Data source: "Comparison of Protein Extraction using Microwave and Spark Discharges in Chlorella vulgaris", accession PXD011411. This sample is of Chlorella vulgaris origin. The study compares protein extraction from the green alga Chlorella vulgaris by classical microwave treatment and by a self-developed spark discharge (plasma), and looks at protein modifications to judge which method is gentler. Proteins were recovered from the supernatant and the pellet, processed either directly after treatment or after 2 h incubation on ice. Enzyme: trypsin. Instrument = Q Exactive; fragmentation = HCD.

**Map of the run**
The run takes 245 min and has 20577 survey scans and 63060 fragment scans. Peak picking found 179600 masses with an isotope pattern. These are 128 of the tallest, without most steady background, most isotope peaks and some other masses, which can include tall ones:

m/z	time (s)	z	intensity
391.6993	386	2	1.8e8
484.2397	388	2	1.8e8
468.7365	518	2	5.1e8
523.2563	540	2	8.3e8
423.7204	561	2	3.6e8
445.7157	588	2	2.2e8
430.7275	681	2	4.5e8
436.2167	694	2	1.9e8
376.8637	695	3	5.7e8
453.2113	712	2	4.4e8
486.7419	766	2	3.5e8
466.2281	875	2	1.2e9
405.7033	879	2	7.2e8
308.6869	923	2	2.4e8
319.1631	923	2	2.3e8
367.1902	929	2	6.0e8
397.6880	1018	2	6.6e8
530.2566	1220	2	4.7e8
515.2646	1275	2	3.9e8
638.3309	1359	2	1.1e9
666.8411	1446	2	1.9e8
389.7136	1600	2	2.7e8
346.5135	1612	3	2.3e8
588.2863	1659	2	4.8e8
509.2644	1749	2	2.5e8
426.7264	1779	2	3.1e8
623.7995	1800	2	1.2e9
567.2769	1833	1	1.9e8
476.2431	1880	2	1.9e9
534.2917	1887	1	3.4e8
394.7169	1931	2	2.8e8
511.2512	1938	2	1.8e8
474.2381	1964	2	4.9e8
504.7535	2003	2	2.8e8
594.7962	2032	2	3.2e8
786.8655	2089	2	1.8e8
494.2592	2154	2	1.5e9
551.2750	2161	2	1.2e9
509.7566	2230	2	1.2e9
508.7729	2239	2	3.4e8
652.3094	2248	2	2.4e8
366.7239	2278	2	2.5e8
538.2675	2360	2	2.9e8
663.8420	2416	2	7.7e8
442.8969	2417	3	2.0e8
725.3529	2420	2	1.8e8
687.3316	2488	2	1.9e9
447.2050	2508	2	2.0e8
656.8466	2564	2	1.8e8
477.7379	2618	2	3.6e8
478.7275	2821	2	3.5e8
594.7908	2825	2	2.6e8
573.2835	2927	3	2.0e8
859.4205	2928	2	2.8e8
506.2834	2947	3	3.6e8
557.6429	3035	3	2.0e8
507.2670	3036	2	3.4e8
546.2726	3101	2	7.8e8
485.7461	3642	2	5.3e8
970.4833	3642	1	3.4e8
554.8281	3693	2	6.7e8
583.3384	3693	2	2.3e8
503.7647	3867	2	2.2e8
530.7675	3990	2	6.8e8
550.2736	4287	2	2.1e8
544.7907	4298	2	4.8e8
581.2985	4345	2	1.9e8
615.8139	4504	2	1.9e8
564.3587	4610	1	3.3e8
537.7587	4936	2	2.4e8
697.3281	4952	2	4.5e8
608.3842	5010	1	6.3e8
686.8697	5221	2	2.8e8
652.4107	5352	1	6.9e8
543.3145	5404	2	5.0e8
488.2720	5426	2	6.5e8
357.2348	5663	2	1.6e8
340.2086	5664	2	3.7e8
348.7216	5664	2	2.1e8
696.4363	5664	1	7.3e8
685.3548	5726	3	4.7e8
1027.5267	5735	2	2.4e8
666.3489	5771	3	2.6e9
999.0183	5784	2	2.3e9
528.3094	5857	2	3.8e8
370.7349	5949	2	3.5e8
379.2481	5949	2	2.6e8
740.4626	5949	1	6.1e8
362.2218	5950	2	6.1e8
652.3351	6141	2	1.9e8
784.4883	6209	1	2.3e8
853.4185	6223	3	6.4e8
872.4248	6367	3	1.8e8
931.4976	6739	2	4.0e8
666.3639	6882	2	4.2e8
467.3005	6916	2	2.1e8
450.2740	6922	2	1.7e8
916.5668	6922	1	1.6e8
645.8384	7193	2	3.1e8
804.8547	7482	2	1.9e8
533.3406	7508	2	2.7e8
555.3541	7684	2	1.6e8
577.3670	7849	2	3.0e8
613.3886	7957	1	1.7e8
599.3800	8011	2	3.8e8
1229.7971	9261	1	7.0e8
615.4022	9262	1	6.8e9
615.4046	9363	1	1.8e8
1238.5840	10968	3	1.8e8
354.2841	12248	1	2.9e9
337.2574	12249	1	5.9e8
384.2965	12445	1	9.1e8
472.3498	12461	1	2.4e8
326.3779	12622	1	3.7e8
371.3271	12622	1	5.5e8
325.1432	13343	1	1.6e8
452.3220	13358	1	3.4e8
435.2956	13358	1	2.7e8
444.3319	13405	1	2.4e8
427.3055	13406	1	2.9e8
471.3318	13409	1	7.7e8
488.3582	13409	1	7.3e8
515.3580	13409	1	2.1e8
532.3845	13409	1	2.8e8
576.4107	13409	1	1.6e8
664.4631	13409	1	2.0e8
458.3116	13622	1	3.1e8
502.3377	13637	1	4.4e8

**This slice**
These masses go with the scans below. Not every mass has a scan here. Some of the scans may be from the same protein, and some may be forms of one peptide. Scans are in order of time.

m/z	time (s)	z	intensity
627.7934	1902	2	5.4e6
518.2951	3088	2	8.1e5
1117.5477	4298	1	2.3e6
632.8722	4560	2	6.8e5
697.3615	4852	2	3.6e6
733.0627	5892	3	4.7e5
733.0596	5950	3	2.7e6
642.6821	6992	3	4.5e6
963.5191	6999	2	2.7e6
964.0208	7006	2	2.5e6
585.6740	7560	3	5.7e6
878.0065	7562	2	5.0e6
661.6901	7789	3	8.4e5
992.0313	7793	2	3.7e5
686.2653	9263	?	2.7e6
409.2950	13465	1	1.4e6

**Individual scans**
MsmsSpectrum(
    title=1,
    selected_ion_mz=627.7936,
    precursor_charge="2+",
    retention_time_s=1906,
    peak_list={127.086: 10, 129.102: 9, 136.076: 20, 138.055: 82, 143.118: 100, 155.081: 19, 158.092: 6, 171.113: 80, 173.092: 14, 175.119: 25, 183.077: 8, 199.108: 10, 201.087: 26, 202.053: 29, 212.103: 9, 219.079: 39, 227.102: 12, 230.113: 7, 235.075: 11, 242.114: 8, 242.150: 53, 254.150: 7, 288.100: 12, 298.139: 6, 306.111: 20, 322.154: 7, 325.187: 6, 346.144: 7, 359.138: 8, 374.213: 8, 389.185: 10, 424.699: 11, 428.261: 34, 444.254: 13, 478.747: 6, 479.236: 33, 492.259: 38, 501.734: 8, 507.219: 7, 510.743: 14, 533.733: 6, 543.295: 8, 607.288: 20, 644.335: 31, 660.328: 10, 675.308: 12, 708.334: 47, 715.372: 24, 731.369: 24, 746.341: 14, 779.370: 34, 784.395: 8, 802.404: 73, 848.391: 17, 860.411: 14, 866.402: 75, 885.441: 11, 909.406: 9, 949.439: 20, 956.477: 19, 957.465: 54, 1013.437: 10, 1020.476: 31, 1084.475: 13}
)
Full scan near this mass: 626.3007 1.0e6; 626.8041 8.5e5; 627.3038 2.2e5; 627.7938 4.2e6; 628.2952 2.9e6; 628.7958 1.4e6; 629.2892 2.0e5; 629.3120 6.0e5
Top candidate: AVAM[Oxidation]SATDGLM[Oxidation]R (99%)
Protein: ATP synthase subunit beta, chloroplastic (atpB, P32978)
Annotation: 143.118 a2; 158.092 y1-NH3; 171.113 b2; 175.119 y1; 242.150 b3; 288.100 int. AM[Oxidation]S-H2O; 306.111 int. AM[Oxidation]S; 322.154 y2; 325.187 b4-CH4SO; 389.185 b4; 424.699 y8-H2O^2; 428.261 y4-CH4SO; 492.259 y4; 507.219 y9^2; 533.733 y10-H2O^2; 607.288 y5; 644.335 y6-CH4SO; 708.334 y6; 715.372 y7-CH4SO; 779.370 y7; 802.404 y8-CH4SO; 848.391 y8-H2O; 866.402 y8; 949.439 y9-CH4SO; 1013.437 y9; 1020.476 y10-CH4SO; 1084.475 y10
Apparently also in the isolation window: QTLYAGEDQAR, 2+, precursor 626.30. Ions: 230.113 b2; 374.213 y3; 675.308 y6; 746.341 y7; 909.406 y8

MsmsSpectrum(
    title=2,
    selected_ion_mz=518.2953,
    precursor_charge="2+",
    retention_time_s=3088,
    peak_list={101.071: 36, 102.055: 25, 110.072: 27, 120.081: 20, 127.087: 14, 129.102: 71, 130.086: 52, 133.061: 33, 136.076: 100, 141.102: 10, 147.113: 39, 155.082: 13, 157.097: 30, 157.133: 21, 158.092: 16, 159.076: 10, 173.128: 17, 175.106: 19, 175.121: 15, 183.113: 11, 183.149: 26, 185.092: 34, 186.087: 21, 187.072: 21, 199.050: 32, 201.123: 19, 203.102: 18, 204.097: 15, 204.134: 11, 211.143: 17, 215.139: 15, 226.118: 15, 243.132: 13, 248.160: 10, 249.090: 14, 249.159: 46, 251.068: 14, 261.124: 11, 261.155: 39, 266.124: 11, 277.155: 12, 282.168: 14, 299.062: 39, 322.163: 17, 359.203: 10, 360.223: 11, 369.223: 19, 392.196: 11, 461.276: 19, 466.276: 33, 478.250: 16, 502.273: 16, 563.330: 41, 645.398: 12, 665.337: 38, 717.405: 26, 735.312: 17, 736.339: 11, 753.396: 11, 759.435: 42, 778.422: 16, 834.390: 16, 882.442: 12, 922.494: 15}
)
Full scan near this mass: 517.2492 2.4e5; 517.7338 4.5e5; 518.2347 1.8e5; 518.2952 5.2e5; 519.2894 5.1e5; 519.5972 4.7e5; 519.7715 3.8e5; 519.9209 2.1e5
Top candidate: IYNALTVGGK (99%)
Protein: ATP synthase subunit beta, chloroplastic (atpB, P32978)
Annotation: 129.102 y1-H2O; 130.086 y1-NH3; 136.076 imm(Y); 147.113 y1; 204.134 y2; 249.159 a2; 261.155 y3; 277.155 b2; 360.223 y4; 461.276 y5; 645.398 y7; 759.435 y8; 922.494 y9

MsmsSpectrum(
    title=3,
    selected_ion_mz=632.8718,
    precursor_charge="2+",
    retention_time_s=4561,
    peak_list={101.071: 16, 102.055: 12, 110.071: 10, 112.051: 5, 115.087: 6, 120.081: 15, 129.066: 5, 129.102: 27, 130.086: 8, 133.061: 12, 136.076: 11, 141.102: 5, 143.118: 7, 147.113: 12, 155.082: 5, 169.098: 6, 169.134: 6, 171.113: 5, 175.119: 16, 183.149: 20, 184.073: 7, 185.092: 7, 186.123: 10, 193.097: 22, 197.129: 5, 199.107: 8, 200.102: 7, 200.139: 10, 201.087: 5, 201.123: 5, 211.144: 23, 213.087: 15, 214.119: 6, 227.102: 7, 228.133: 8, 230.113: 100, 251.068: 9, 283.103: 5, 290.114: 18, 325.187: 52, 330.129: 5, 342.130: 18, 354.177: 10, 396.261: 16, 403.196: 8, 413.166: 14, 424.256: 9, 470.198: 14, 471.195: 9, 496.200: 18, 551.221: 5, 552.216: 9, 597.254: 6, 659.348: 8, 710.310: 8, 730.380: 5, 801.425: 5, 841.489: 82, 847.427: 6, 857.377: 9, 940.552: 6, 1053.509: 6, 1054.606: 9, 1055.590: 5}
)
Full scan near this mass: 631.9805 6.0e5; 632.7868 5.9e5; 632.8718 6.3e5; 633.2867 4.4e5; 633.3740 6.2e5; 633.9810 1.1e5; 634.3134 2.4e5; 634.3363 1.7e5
Top candidate: PLNVPVGAATLGR (70%) or none of these (30%)
Protein: ATP synthase subunit beta, chloroplastic (atpB, P32978), if the peptide is right
Annotation: 175.119 y1; 183.149 a2; 200.102 int. GAA; 211.144 b2; 228.133 int. VGA; 325.187 b3; 396.261 a4; 424.256 b4; 841.489 y9; 940.552 y10; 1054.606 y11

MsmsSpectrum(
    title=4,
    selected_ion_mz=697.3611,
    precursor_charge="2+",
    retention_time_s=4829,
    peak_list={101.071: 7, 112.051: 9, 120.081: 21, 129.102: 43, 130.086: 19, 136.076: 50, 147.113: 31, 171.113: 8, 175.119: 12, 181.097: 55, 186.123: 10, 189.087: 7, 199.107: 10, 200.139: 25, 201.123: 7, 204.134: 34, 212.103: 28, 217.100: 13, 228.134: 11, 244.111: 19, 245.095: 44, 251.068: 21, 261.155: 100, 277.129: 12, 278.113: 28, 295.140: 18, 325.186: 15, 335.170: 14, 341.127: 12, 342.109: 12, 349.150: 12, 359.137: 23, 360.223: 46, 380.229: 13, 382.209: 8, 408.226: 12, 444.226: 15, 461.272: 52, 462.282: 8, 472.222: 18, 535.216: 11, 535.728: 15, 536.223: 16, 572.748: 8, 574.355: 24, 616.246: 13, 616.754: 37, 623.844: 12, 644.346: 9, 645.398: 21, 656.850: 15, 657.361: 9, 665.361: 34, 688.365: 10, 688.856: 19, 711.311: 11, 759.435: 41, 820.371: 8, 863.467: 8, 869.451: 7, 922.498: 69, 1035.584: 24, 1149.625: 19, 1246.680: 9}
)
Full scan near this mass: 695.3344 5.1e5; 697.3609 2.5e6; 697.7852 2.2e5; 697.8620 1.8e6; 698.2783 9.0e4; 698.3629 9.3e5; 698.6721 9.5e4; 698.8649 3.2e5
Against scan 2, this peptide measures about 358.13 Da heavier. Recurring here: that scan's y1, y2, y3, y4, y5, y7, y8 and y9.
Top candidate: M[Oxidation]PNIYNALTVGGK (99%)
Protein: ATP synthase subunit beta, chloroplastic (atpB, P32978)
Annotation: 129.102 y1-H2O; 130.086 y1-NH3; 136.076 imm(Y); 147.113 y1; 181.097 b2-CH4SO; 186.123 y2-H2O; 200.139 int. NI-CO; 201.123 int. TV; 204.134 y2; 212.103 int. PN; 217.100 a2; 228.134 int. NI; 245.095 b2; 261.155 y3; 278.113 int. YN; 295.140 b3-CH4SO; 325.186 int. PNI; 341.127 b3-H2O; 342.109 b3-NH3; 349.150 int. YNA; 359.137 b3; 360.223 y4; 408.226 b4-CH4SO; 444.226 a4; 461.272 y5; 472.222 b4; 574.355 y6; 623.844 y12^2; 645.398 y7; 665.361 parent-CH4SO^2; 759.435 y8; 820.371 b7; 869.451 b8-CH4SO; 922.498 y9; 1035.584 y10; 1149.625 y11; 1246.680 y12

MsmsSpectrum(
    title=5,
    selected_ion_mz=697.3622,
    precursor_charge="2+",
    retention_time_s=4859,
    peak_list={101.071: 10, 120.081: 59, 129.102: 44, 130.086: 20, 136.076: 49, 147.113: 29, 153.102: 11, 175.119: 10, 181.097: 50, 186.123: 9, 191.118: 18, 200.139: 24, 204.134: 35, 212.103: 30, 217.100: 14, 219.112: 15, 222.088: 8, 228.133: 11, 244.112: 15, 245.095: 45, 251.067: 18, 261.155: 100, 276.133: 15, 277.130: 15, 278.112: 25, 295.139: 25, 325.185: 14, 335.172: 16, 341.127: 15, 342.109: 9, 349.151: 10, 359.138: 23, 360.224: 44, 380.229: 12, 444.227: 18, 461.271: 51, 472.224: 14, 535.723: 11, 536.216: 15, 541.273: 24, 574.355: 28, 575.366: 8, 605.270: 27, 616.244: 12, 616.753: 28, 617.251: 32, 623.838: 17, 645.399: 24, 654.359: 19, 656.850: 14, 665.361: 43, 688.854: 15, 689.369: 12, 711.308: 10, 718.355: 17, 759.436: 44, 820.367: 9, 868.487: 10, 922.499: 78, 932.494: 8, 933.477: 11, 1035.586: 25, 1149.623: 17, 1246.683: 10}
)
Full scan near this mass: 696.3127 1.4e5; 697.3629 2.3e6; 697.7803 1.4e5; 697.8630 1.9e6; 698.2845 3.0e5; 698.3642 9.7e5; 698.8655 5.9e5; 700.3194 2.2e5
The same precursor as scan 4. The peaks in common include scan 4's y6, y7, y8, y9, y10, y11, y12 and y12^2.
Top candidate: M[Oxidation]PNIYNALTVGGK (99%)
Protein: ATP synthase subunit beta, chloroplastic (atpB, P32978)
Annotation: 129.102 y1-H2O; 130.086 y1-NH3; 136.076 imm(Y); 147.113 y1; 181.097 b2-CH4SO; 186.123 y2-H2O; 200.139 int. NI-CO; 204.134 y2; 212.103 int. PN; 217.100 a2; 228.133 int. NI; 245.095 b2; 261.155 y3; 278.112 int. YN; 295.139 b3-CH4SO; 325.185 int. PNI; 341.127 b3-H2O; 342.109 b3-NH3; 349.151 int. YNA; 359.138 b3; 360.224 y4; 444.227 a4; 461.271 y5; 472.224 b4; 574.355 y6; 623.838 y12^2; 645.399 y7; 665.361 parent-CH4SO^2; 688.854 parent-NH3^2; 759.436 y8; 820.367 b7; 922.499 y9; 1035.586 y10; 1149.623 y11; 1246.683 y12

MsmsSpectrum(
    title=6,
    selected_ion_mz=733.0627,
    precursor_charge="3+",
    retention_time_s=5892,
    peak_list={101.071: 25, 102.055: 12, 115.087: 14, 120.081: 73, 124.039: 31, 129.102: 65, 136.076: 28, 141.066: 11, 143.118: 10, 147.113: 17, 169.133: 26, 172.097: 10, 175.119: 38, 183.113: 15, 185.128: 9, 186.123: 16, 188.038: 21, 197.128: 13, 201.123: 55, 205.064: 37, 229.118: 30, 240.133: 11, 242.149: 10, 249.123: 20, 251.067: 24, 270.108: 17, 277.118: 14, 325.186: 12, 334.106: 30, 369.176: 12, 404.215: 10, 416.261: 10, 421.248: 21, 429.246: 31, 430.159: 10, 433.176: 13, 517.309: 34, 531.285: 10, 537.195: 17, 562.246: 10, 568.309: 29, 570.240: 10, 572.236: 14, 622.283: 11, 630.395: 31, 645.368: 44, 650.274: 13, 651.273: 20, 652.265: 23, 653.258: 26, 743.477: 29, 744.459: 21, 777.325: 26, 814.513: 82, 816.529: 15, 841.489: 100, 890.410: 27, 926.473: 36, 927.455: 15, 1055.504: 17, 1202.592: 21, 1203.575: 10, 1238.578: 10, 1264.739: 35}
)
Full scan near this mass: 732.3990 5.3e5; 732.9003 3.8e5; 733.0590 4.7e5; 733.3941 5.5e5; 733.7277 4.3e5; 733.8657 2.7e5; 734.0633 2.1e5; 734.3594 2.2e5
Top candidate: GM[Oxidation]EVLDSGKPLNVPVGAATLGR (90%)
Protein: ATP synthase subunit beta, chloroplastic (atpB, P32978)
Annotation: 102.055 imm(E); 141.066 b2-CH4SO; 175.119 y1; 205.064 b2; 270.108 b3-CH4SO; 325.186 int. PLN; 334.106 b3; 369.176 b4-CH4SO; 421.248 y9^2; 429.246 y4-NH3; 433.176 b4; 517.309 y5; 645.368 y7; 841.489 y9; 1264.739 y13

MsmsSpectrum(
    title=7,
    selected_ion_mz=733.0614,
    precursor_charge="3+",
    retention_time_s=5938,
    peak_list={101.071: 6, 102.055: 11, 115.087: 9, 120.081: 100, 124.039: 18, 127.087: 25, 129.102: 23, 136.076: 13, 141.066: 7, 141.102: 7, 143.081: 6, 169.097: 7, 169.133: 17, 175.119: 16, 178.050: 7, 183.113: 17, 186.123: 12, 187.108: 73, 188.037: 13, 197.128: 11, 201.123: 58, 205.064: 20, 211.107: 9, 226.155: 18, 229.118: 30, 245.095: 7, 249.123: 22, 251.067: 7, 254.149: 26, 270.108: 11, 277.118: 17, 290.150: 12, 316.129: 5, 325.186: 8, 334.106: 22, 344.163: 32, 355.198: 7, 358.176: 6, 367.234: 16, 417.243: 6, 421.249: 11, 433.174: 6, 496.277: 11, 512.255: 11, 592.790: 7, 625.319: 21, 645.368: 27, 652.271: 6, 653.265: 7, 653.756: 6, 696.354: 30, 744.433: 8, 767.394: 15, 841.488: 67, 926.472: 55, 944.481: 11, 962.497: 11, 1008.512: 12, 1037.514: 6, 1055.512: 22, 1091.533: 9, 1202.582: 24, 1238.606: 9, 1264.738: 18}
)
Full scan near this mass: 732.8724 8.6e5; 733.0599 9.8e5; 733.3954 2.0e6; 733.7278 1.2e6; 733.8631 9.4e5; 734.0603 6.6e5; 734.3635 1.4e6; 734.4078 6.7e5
The same precursor as scan 6. The peaks in common include that scan's b2, b3, b4, y1, y7, y9, y9^2 and y13.
Top candidate: GM[Oxidation]EVLDSGKPLNVPVGAATLGR (90%)
Protein: ATP synthase subunit beta, chloroplastic (atpB, P32978)
Annotation: 102.055 imm(E); 141.066 b2-CH4SO; 175.119 y1; 205.064 b2; 270.108 b3-CH4SO; 334.106 b3; 421.249 y9^2; 433.174 b4; 645.368 y7; 744.433 y8; 841.488 y9; 1264.738 y13

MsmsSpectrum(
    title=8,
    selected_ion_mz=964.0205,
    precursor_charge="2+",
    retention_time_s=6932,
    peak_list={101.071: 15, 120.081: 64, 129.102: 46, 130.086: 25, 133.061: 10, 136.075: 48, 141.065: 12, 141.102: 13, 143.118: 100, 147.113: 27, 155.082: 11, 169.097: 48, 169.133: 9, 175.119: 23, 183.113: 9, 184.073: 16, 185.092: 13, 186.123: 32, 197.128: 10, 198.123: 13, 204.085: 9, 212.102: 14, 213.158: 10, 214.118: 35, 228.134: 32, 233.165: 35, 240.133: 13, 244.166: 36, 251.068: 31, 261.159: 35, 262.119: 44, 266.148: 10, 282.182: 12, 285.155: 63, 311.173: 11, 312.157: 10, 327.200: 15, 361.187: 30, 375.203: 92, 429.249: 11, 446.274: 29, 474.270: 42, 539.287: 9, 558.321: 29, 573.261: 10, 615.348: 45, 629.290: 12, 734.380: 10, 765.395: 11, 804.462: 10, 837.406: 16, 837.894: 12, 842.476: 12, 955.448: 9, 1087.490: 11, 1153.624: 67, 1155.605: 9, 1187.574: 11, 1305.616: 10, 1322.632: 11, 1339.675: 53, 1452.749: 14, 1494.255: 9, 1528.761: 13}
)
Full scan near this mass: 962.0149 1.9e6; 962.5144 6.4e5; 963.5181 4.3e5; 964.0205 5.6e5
Top candidate: IFNVLGEPVDNLGPVNTK via the M+1 peak (99%)
Protein: ATP synthase subunit beta, chloroplastic (atpB, P32978)
Annotation: 120.081 imm(F); 129.102 y1-H2O; 130.086 y1-NH3; 147.113 y1; 233.165 a2; 261.159 b2; 285.155 int. NLG; 311.173 int. PVN; 312.157 int. PVD; 327.200 int. NVL; 361.187 int. FNV; 375.203 b3; 446.274 a4; 474.270 b4; 558.321 y5; 615.348 y6; 842.476 y8; 1153.624 y11; 1339.675 y13; 1452.749 y14

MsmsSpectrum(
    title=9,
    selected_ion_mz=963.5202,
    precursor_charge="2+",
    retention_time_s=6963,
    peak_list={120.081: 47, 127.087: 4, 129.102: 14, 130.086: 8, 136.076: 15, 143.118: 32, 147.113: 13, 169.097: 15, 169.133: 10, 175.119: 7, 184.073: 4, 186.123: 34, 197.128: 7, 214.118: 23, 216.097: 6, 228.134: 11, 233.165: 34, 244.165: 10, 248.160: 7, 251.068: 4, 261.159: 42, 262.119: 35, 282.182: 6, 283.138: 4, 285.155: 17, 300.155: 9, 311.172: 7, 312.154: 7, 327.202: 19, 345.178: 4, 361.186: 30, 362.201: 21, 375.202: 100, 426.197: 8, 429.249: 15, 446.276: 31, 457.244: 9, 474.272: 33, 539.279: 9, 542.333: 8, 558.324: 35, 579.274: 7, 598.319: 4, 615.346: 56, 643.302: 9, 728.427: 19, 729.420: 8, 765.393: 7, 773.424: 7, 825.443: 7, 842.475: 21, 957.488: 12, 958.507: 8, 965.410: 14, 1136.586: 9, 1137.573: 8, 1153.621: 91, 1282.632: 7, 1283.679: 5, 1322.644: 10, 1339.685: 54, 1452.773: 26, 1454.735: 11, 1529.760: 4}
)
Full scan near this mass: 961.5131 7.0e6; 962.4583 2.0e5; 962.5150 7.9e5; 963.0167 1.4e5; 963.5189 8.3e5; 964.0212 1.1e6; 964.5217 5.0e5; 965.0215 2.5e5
Top candidate: IFNVLGEPVDNLGPVNTK (99%)
Protein: ATP synthase subunit beta, chloroplastic (atpB, P32978)
Annotation: 120.081 imm(F); 129.102 y1-H2O; 130.086 y1-NH3; 147.113 y1; 169.133 int. PV-CO; 186.123 int. NV-CO; 197.128 int. PV; 214.118 int. NV; 216.097 int. NT; 228.134 int. NL; 233.165 a2; 248.160 y2; 261.159 b2; 262.119 int. FN; 285.155 int. NLG; 300.155 int. LGE; 311.172 int. PVN; 312.154 int. PVD; 327.202 int. NVL; 345.178 y3-NH3; 361.186 int. FNV; 362.201 y3; 375.202 b3; 426.197 int. PVDN; 446.276 a4; 457.244 b4-NH3; 474.272 b4; 539.279 int. PVDNL; 558.324 y5; 598.319 y6-NH3; 615.346 y6; 728.427 y7; 773.424 b7; 825.443 y8-NH3; 842.475 y8; 957.488 y9; 1136.586 y11-NH3; 1153.621 y11; 1322.644 y13-NH3; 1339.685 y13; 1452.773 y14

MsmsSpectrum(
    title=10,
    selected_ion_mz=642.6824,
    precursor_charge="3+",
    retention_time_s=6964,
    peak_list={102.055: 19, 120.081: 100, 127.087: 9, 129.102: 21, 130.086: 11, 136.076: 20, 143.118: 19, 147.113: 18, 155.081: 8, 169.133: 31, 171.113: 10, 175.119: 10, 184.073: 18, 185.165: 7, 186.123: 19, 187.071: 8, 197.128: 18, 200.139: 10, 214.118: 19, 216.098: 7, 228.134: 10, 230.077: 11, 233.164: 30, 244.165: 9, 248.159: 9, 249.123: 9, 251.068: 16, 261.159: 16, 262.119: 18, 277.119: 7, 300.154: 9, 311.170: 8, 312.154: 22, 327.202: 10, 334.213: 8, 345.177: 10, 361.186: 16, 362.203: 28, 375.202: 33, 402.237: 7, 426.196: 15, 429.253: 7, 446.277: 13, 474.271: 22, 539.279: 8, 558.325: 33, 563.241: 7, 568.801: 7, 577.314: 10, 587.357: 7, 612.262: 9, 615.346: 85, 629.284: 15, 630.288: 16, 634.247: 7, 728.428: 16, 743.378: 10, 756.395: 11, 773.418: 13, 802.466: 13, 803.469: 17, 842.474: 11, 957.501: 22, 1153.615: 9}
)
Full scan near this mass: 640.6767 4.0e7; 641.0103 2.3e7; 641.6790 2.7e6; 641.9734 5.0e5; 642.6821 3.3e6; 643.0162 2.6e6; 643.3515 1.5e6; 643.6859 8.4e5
Same neutral mass as scan 9, at another charge and at about the same time. Shared peaks include scan 9's y2, y3, y5, y6, y7, y8, y9 and y11.
Top candidate: IFNVLGEPVDNLGPVNTK (99%)
Protein: ATP synthase subunit beta, chloroplastic (atpB, P32978)
Annotation: 102.055 imm(E); 120.081 imm(F); 127.087 int. GP-CO; 129.102 y1-H2O; 130.086 y1-NH3; 143.118 int. LG-CO; 147.113 y1; 155.081 int. GP; 169.133 int. PV-CO; 171.113 int. LG; 186.123 int. NV-CO; 187.071 int. GE; 197.128 int. PV; 200.139 int. NL-CO; 214.118 int. NV; 216.098 int. NT; 228.134 int. NL; 230.077 int. DN; 233.164 a2; 248.159 y2; 261.159 b2; 262.119 int. FN; 300.154 int. LGE; 311.170 int. PVN; 312.154 int. PVD; 327.202 int. NVL; 345.177 y3-NH3; 361.186 int. FNV; 362.203 y3; 375.202 b3; 426.196 int. PVDN; 446.277 a4; 474.271 b4; 539.279 int. PVDNL; 558.325 y5; 568.801 y11-NH3^2; 577.314 y11^2; 587.357 b5; 615.346 y6; 728.428 y7; 756.395 b7-NH3; 773.418 b7; 842.474 y8; 957.501 y9; 1153.615 y11

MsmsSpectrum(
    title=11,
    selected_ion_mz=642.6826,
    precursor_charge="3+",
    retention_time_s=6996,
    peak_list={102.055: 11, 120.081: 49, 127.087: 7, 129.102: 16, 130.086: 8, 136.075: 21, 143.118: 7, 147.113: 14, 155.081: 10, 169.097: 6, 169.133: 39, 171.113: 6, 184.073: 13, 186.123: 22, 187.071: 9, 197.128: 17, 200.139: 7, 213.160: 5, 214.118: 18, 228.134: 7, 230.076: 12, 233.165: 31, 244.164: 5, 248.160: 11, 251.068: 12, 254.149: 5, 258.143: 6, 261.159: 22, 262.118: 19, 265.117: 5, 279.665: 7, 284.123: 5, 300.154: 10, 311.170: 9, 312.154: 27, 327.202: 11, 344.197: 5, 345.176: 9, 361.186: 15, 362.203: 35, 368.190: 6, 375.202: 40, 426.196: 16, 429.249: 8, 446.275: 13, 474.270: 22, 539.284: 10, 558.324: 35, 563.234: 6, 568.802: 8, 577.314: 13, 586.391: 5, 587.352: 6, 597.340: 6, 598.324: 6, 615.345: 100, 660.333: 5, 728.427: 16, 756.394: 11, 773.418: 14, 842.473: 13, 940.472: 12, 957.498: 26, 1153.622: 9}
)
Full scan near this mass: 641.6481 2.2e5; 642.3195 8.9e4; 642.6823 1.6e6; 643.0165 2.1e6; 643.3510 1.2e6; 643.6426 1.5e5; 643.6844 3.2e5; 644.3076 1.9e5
The same neutral mass as scan 9, at another charge. The peaks in common include that scan's y2, y3, y5, y6, y7, y8, y9 and y11.
Top candidate: IFNVLGEPVDNLGPVNTK (99%)
Protein: ATP synthase subunit beta, chloroplastic (atpB, P32978)
Annotation: 102.055 imm(E); 120.081 imm(F); 127.087 int. GP-CO; 129.102 y1-H2O; 130.086 y1-NH3; 143.118 int. LG-CO; 147.113 y1; 155.081 int. GP; 169.133 int. PV-CO; 171.113 int. LG; 186.123 int. NV-CO; 187.071 int. GE; 197.128 int. PV; 200.139 int. NL-CO; 213.160 int. VL; 214.118 int. NV; 228.134 int. NL; 230.076 int. DN; 233.165 a2; 248.160 y2; 254.149 int. GPV; 261.159 b2; 262.118 int. FN; 279.665 y5^2; 284.123 int. GEP; 300.154 int. LGE; 311.170 int. PVN; 312.154 int. PVD; 327.202 int. NVL; 345.176 y3-NH3; 361.186 int. FNV; 362.203 y3; 368.190 int. GPVN; 375.202 b3; 426.196 int. PVDN; 446.275 a4; 474.270 b4; 539.284 int. PVDNL; 558.324 y5; 568.802 y11-NH3^2; 577.314 y11^2; 587.352 b5; 597.340 y6-H2O; 598.324 y6-NH3; 615.345 y6; 728.427 y7; 756.394 b7-NH3; 773.418 b7; 842.473 y8; 940.472 y9-NH3; 957.498 y9; 1153.622 y11

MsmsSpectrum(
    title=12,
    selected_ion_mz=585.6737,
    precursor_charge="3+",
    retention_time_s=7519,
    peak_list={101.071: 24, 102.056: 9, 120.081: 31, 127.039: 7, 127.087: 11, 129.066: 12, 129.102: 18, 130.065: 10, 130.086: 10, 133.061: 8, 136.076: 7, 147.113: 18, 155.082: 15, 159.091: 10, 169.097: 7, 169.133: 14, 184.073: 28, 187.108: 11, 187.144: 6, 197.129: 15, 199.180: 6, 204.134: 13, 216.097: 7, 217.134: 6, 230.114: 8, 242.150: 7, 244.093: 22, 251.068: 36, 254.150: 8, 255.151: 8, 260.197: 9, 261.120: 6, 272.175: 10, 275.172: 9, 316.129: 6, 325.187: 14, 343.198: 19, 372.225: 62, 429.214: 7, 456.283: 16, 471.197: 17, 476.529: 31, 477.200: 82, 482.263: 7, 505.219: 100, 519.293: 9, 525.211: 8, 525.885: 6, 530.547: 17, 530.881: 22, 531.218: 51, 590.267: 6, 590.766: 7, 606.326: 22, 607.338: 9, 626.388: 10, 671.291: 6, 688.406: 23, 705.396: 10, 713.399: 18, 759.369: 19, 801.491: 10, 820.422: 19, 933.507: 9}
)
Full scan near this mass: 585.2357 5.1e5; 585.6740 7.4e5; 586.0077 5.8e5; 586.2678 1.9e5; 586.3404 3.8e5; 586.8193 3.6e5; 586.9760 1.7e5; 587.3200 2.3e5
Top candidate: ITQIIGPVLDVSFPAGK (99%)
Protein: ATP synthase subunit beta, chloroplastic (atpB, P32978)
Annotation: 101.071 imm(Q); 120.081 imm(F); 129.102 y1-H2O; 130.086 y1-NH3; 147.113 y1; 187.108 y2-NH3; 187.144 a2; 197.129 b2-H2O; 204.134 y2; 254.150 int. GPV; 275.172 y3; 325.187 b3-H2O; 343.198 b3; 372.225 y4; 456.283 b4; 519.293 y5; 606.326 y6; 626.388 b6; 705.396 y7; 820.422 y8; 933.507 y9

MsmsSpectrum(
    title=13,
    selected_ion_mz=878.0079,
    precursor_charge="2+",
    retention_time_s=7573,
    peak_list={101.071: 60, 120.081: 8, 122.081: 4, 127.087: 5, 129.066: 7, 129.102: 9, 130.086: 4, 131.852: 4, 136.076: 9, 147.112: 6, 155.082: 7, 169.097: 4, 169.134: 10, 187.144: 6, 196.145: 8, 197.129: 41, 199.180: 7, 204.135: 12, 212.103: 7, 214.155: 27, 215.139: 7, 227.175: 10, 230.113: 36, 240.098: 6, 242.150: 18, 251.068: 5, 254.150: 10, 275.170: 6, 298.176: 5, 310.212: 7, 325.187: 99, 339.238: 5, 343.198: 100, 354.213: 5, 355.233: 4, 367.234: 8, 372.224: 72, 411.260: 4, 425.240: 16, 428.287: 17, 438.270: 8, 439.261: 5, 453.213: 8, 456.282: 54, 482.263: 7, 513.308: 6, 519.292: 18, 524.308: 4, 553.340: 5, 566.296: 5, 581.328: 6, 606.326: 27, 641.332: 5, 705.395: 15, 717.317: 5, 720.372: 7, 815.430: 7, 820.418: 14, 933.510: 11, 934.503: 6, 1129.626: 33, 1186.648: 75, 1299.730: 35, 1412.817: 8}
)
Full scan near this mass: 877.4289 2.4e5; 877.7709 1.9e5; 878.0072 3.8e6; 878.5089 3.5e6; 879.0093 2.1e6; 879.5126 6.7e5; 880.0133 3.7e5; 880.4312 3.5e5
Same neutral mass as scan 12, at another charge. Shared peaks include scan 12's y2, y3, y4, y5, y6, y7, y8 and y9.
Top candidate: ITQIIGPVLDVSFPAGK (99%)
Protein: ATP synthase subunit beta, chloroplastic (atpB, P32978)
Annotation: 101.071 imm(Q); 120.081 imm(F); 127.087 int. GP-CO; 129.066 int. AG; 129.102 y1-H2O; 130.086 y1-NH3; 147.112 y1; 155.082 int. GP; 169.097 int. PA; 187.144 a2; 197.129 b2-H2O; 199.180 int. II-CO; 204.135 y2; 212.103 int. TQ-H2O; 214.155 int. QI-CO; 215.139 b2; 227.175 int. II; 230.113 int. TQ; 242.150 int. QI; 254.150 int. GPV; 275.170 y3; 310.212 int. PVL; 325.187 b3-H2O; 343.198 b3; 354.213 y4-H2O; 355.233 int. QII; 367.234 int. IGPV; 372.224 y4; 425.240 int. PVLD; 428.287 a4; 438.270 b4-H2O; 456.282 b4; 519.292 y5; 524.308 int. PVLDV; 606.326 y6; 705.395 y7; 820.418 y8; 933.510 y9; 1129.626 y11; 1186.648 y12; 1299.730 y13; 1412.817 y14

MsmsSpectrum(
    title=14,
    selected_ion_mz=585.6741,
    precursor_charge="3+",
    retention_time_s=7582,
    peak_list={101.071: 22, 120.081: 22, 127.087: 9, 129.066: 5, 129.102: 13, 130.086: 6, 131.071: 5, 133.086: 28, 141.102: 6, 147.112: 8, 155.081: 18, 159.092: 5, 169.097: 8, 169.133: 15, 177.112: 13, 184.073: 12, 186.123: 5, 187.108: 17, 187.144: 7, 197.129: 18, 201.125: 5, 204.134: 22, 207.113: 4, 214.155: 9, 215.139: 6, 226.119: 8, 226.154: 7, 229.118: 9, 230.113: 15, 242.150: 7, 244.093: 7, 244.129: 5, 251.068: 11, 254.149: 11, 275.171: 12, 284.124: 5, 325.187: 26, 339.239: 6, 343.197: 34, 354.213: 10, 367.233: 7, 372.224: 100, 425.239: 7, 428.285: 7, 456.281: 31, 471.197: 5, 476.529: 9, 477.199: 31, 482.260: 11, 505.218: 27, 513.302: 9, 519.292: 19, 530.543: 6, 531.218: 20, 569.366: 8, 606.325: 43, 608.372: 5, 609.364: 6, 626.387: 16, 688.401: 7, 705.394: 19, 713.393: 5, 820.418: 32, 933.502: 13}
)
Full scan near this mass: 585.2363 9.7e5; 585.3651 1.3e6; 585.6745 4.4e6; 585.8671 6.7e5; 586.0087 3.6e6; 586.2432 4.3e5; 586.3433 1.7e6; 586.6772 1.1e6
Same neutral mass as scan 13, at another charge and at about the same time. Recurring here: scan 13's y2, y3, y4, y5, y6, y7, y8 and y9.
Top candidate: ITQIIGPVLDVSFPAGK (99%)
Protein: ATP synthase subunit beta, chloroplastic (atpB, P32978)
Annotation: 101.071 imm(Q); 120.081 imm(F); 127.087 int. GP-CO; 129.066 int. AG; 129.102 y1-H2O; 130.086 y1-NH3; 141.102 int. PA-CO; 147.112 y1; 155.081 int. GP; 169.097 int. PA; 186.123 y2-H2O; 187.108 y2-NH3; 187.144 a2; 197.129 b2-H2O; 201.125 int. LD-CO; 204.134 y2; 214.155 int. QI-CO; 215.139 b2; 226.119 int. PAG; 229.118 int. LD; 230.113 int. TQ; 242.150 int. QI; 254.149 int. GPV; 275.171 y3; 325.187 b3-H2O; 343.197 b3; 354.213 y4-H2O; 367.233 int. IGPV; 372.224 y4; 425.239 int. PVLD; 428.285 a4; 456.281 b4; 519.292 y5; 569.366 b5; 606.325 y6; 608.372 b6-H2O; 609.364 b6-NH3; 626.387 b6; 705.394 y7; 820.418 y8; 933.502 y9

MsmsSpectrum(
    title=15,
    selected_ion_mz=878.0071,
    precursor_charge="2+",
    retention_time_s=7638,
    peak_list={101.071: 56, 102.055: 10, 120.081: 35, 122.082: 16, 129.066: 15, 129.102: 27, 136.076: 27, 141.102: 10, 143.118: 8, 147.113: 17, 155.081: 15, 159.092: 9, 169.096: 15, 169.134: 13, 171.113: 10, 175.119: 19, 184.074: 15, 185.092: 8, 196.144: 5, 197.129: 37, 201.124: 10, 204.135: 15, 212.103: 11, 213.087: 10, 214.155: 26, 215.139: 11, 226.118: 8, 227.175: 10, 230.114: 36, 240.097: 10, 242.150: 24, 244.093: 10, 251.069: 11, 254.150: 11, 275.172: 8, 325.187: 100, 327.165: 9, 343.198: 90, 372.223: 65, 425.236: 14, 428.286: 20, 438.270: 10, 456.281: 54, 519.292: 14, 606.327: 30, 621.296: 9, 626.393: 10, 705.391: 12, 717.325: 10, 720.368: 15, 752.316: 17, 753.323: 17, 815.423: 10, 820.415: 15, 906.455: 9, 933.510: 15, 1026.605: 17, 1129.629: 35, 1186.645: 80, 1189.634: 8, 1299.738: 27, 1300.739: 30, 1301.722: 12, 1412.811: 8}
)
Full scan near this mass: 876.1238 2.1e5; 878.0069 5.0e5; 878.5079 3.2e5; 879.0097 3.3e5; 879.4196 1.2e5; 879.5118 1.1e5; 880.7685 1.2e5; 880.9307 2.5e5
Same neutral mass as scan 12, at another charge, but 2 min later. Recurring here: that scan's y2, y3, y4, y5, y6, y7, y8 and y9.
Top candidate: ITQIIGPVLDVSFPAGK (99%)
Protein: ATP synthase subunit beta, chloroplastic (atpB, P32978)
Annotation: 101.071 imm(Q); 120.081 imm(F); 129.066 int. AG; 129.102 y1-H2O; 141.102 int. PA-CO; 143.118 int. IG-CO; 147.113 y1; 155.081 int. GP; 169.096 int. PA; 171.113 int. IG; 197.129 b2-H2O; 204.135 y2; 212.103 int. TQ-H2O; 214.155 int. QI-CO; 215.139 b2; 226.118 int. PAG; 227.175 int. II; 230.114 int. TQ; 242.150 int. QI; 254.150 int. GPV; 275.172 y3; 325.187 b3-H2O; 343.198 b3; 372.223 y4; 425.236 int. PVLD; 428.286 a4; 438.270 b4-H2O; 456.281 b4; 519.292 y5; 606.327 y6; 626.393 b6; 705.391 y7; 820.415 y8; 933.510 y9; 1129.629 y11; 1186.645 y12; 1299.738 y13; 1300.739 y13 M+1; 1412.811 y14

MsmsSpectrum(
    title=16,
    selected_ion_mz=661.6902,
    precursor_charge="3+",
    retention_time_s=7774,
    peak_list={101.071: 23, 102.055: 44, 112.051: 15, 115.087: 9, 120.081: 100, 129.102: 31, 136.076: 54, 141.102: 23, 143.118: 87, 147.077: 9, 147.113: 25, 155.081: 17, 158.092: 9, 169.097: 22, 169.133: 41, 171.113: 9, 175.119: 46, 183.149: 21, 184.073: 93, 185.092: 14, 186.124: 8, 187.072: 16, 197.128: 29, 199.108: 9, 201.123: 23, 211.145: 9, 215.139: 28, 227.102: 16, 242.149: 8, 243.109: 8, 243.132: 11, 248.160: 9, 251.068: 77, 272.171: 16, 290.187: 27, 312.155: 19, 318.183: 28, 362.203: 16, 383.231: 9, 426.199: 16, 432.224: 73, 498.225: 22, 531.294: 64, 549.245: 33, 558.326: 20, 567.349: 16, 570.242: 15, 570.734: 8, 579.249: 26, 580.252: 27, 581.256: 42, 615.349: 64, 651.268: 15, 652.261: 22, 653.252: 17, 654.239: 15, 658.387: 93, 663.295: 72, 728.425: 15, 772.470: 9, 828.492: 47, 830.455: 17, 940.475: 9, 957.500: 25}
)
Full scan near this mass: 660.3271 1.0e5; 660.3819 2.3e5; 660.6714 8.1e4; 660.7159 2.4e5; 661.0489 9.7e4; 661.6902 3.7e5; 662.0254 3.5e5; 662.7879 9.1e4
Compared with scan 11, the neutral mass is about 57.02 Da heavier. The peaks in common include scan 11's y1, y2, y3, y5, y6, y7 and y9. Moved by the same mass: that scan's b2 to 318.183, b3 to 432.224, b4 to 531.294, b7 to 830.455.
Top candidate: [Carbamidomethyl]-IFNVLGEPVDNLGPVNTK (90%)
Protein: ATP synthase subunit beta, chloroplastic (atpB, P32978)
Annotation: 102.055 imm(E); 120.081 imm(F); 129.102 y1-H2O; 143.118 a1; 147.113 y1; 171.113 b1; 248.160 y2; 290.187 a2; 312.155 int. PVD; 318.183 b2; 362.203 y3; 426.199 int. PVDN; 432.224 b3; 531.294 b4; 558.326 y5; 615.349 y6; 728.425 y7; 830.455 b7; 940.475 y9-NH3; 957.500 y9

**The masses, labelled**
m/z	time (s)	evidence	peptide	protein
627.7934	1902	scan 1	AVAM[Oxidation]SATDGLM[Oxidation]R	atpB
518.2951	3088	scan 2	IYNALTVGGK	atpB
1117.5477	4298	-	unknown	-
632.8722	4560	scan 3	PLNVPVGAATLGR (uncertain)	atpB, if the peptide is right
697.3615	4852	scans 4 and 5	M[Oxidation]PNIYNALTVGGK	atpB
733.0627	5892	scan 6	GM[Oxidation]EVLDSGKPLNVPVGAATLGR	atpB
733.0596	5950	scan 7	GM[Oxidation]EVLDSGKPLNVPVGAATLGR	atpB
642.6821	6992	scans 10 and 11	IFNVLGEPVDNLGPVNTK	atpB
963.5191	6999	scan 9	IFNVLGEPVDNLGPVNTK	atpB
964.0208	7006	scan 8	IFNVLGEPVDNLGPVNTK via the M+1 peak	atpB
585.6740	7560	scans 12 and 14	ITQIIGPVLDVSFPAGK	atpB
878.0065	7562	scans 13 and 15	ITQIIGPVLDVSFPAGK	atpB
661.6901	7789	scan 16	[Carbamidomethyl]-IFNVLGEPVDNLGPVNTK	atpB
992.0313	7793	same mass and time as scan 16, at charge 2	[Carbamidomethyl]-IFNVLGEPVDNLGPVNTK	atpB
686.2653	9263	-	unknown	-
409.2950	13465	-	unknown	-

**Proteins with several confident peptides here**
- Scans 1, 2, 4, 5, 6, 7, 8, 9, 10, 11, 12, 13, 14, 15 and 16: 6 peptides of ATP synthase subunit beta, chloroplastic (atpB, P32978). These scans cover residues 13-42 and 66-117 of its 481 residues. Scan 3 may belong here too.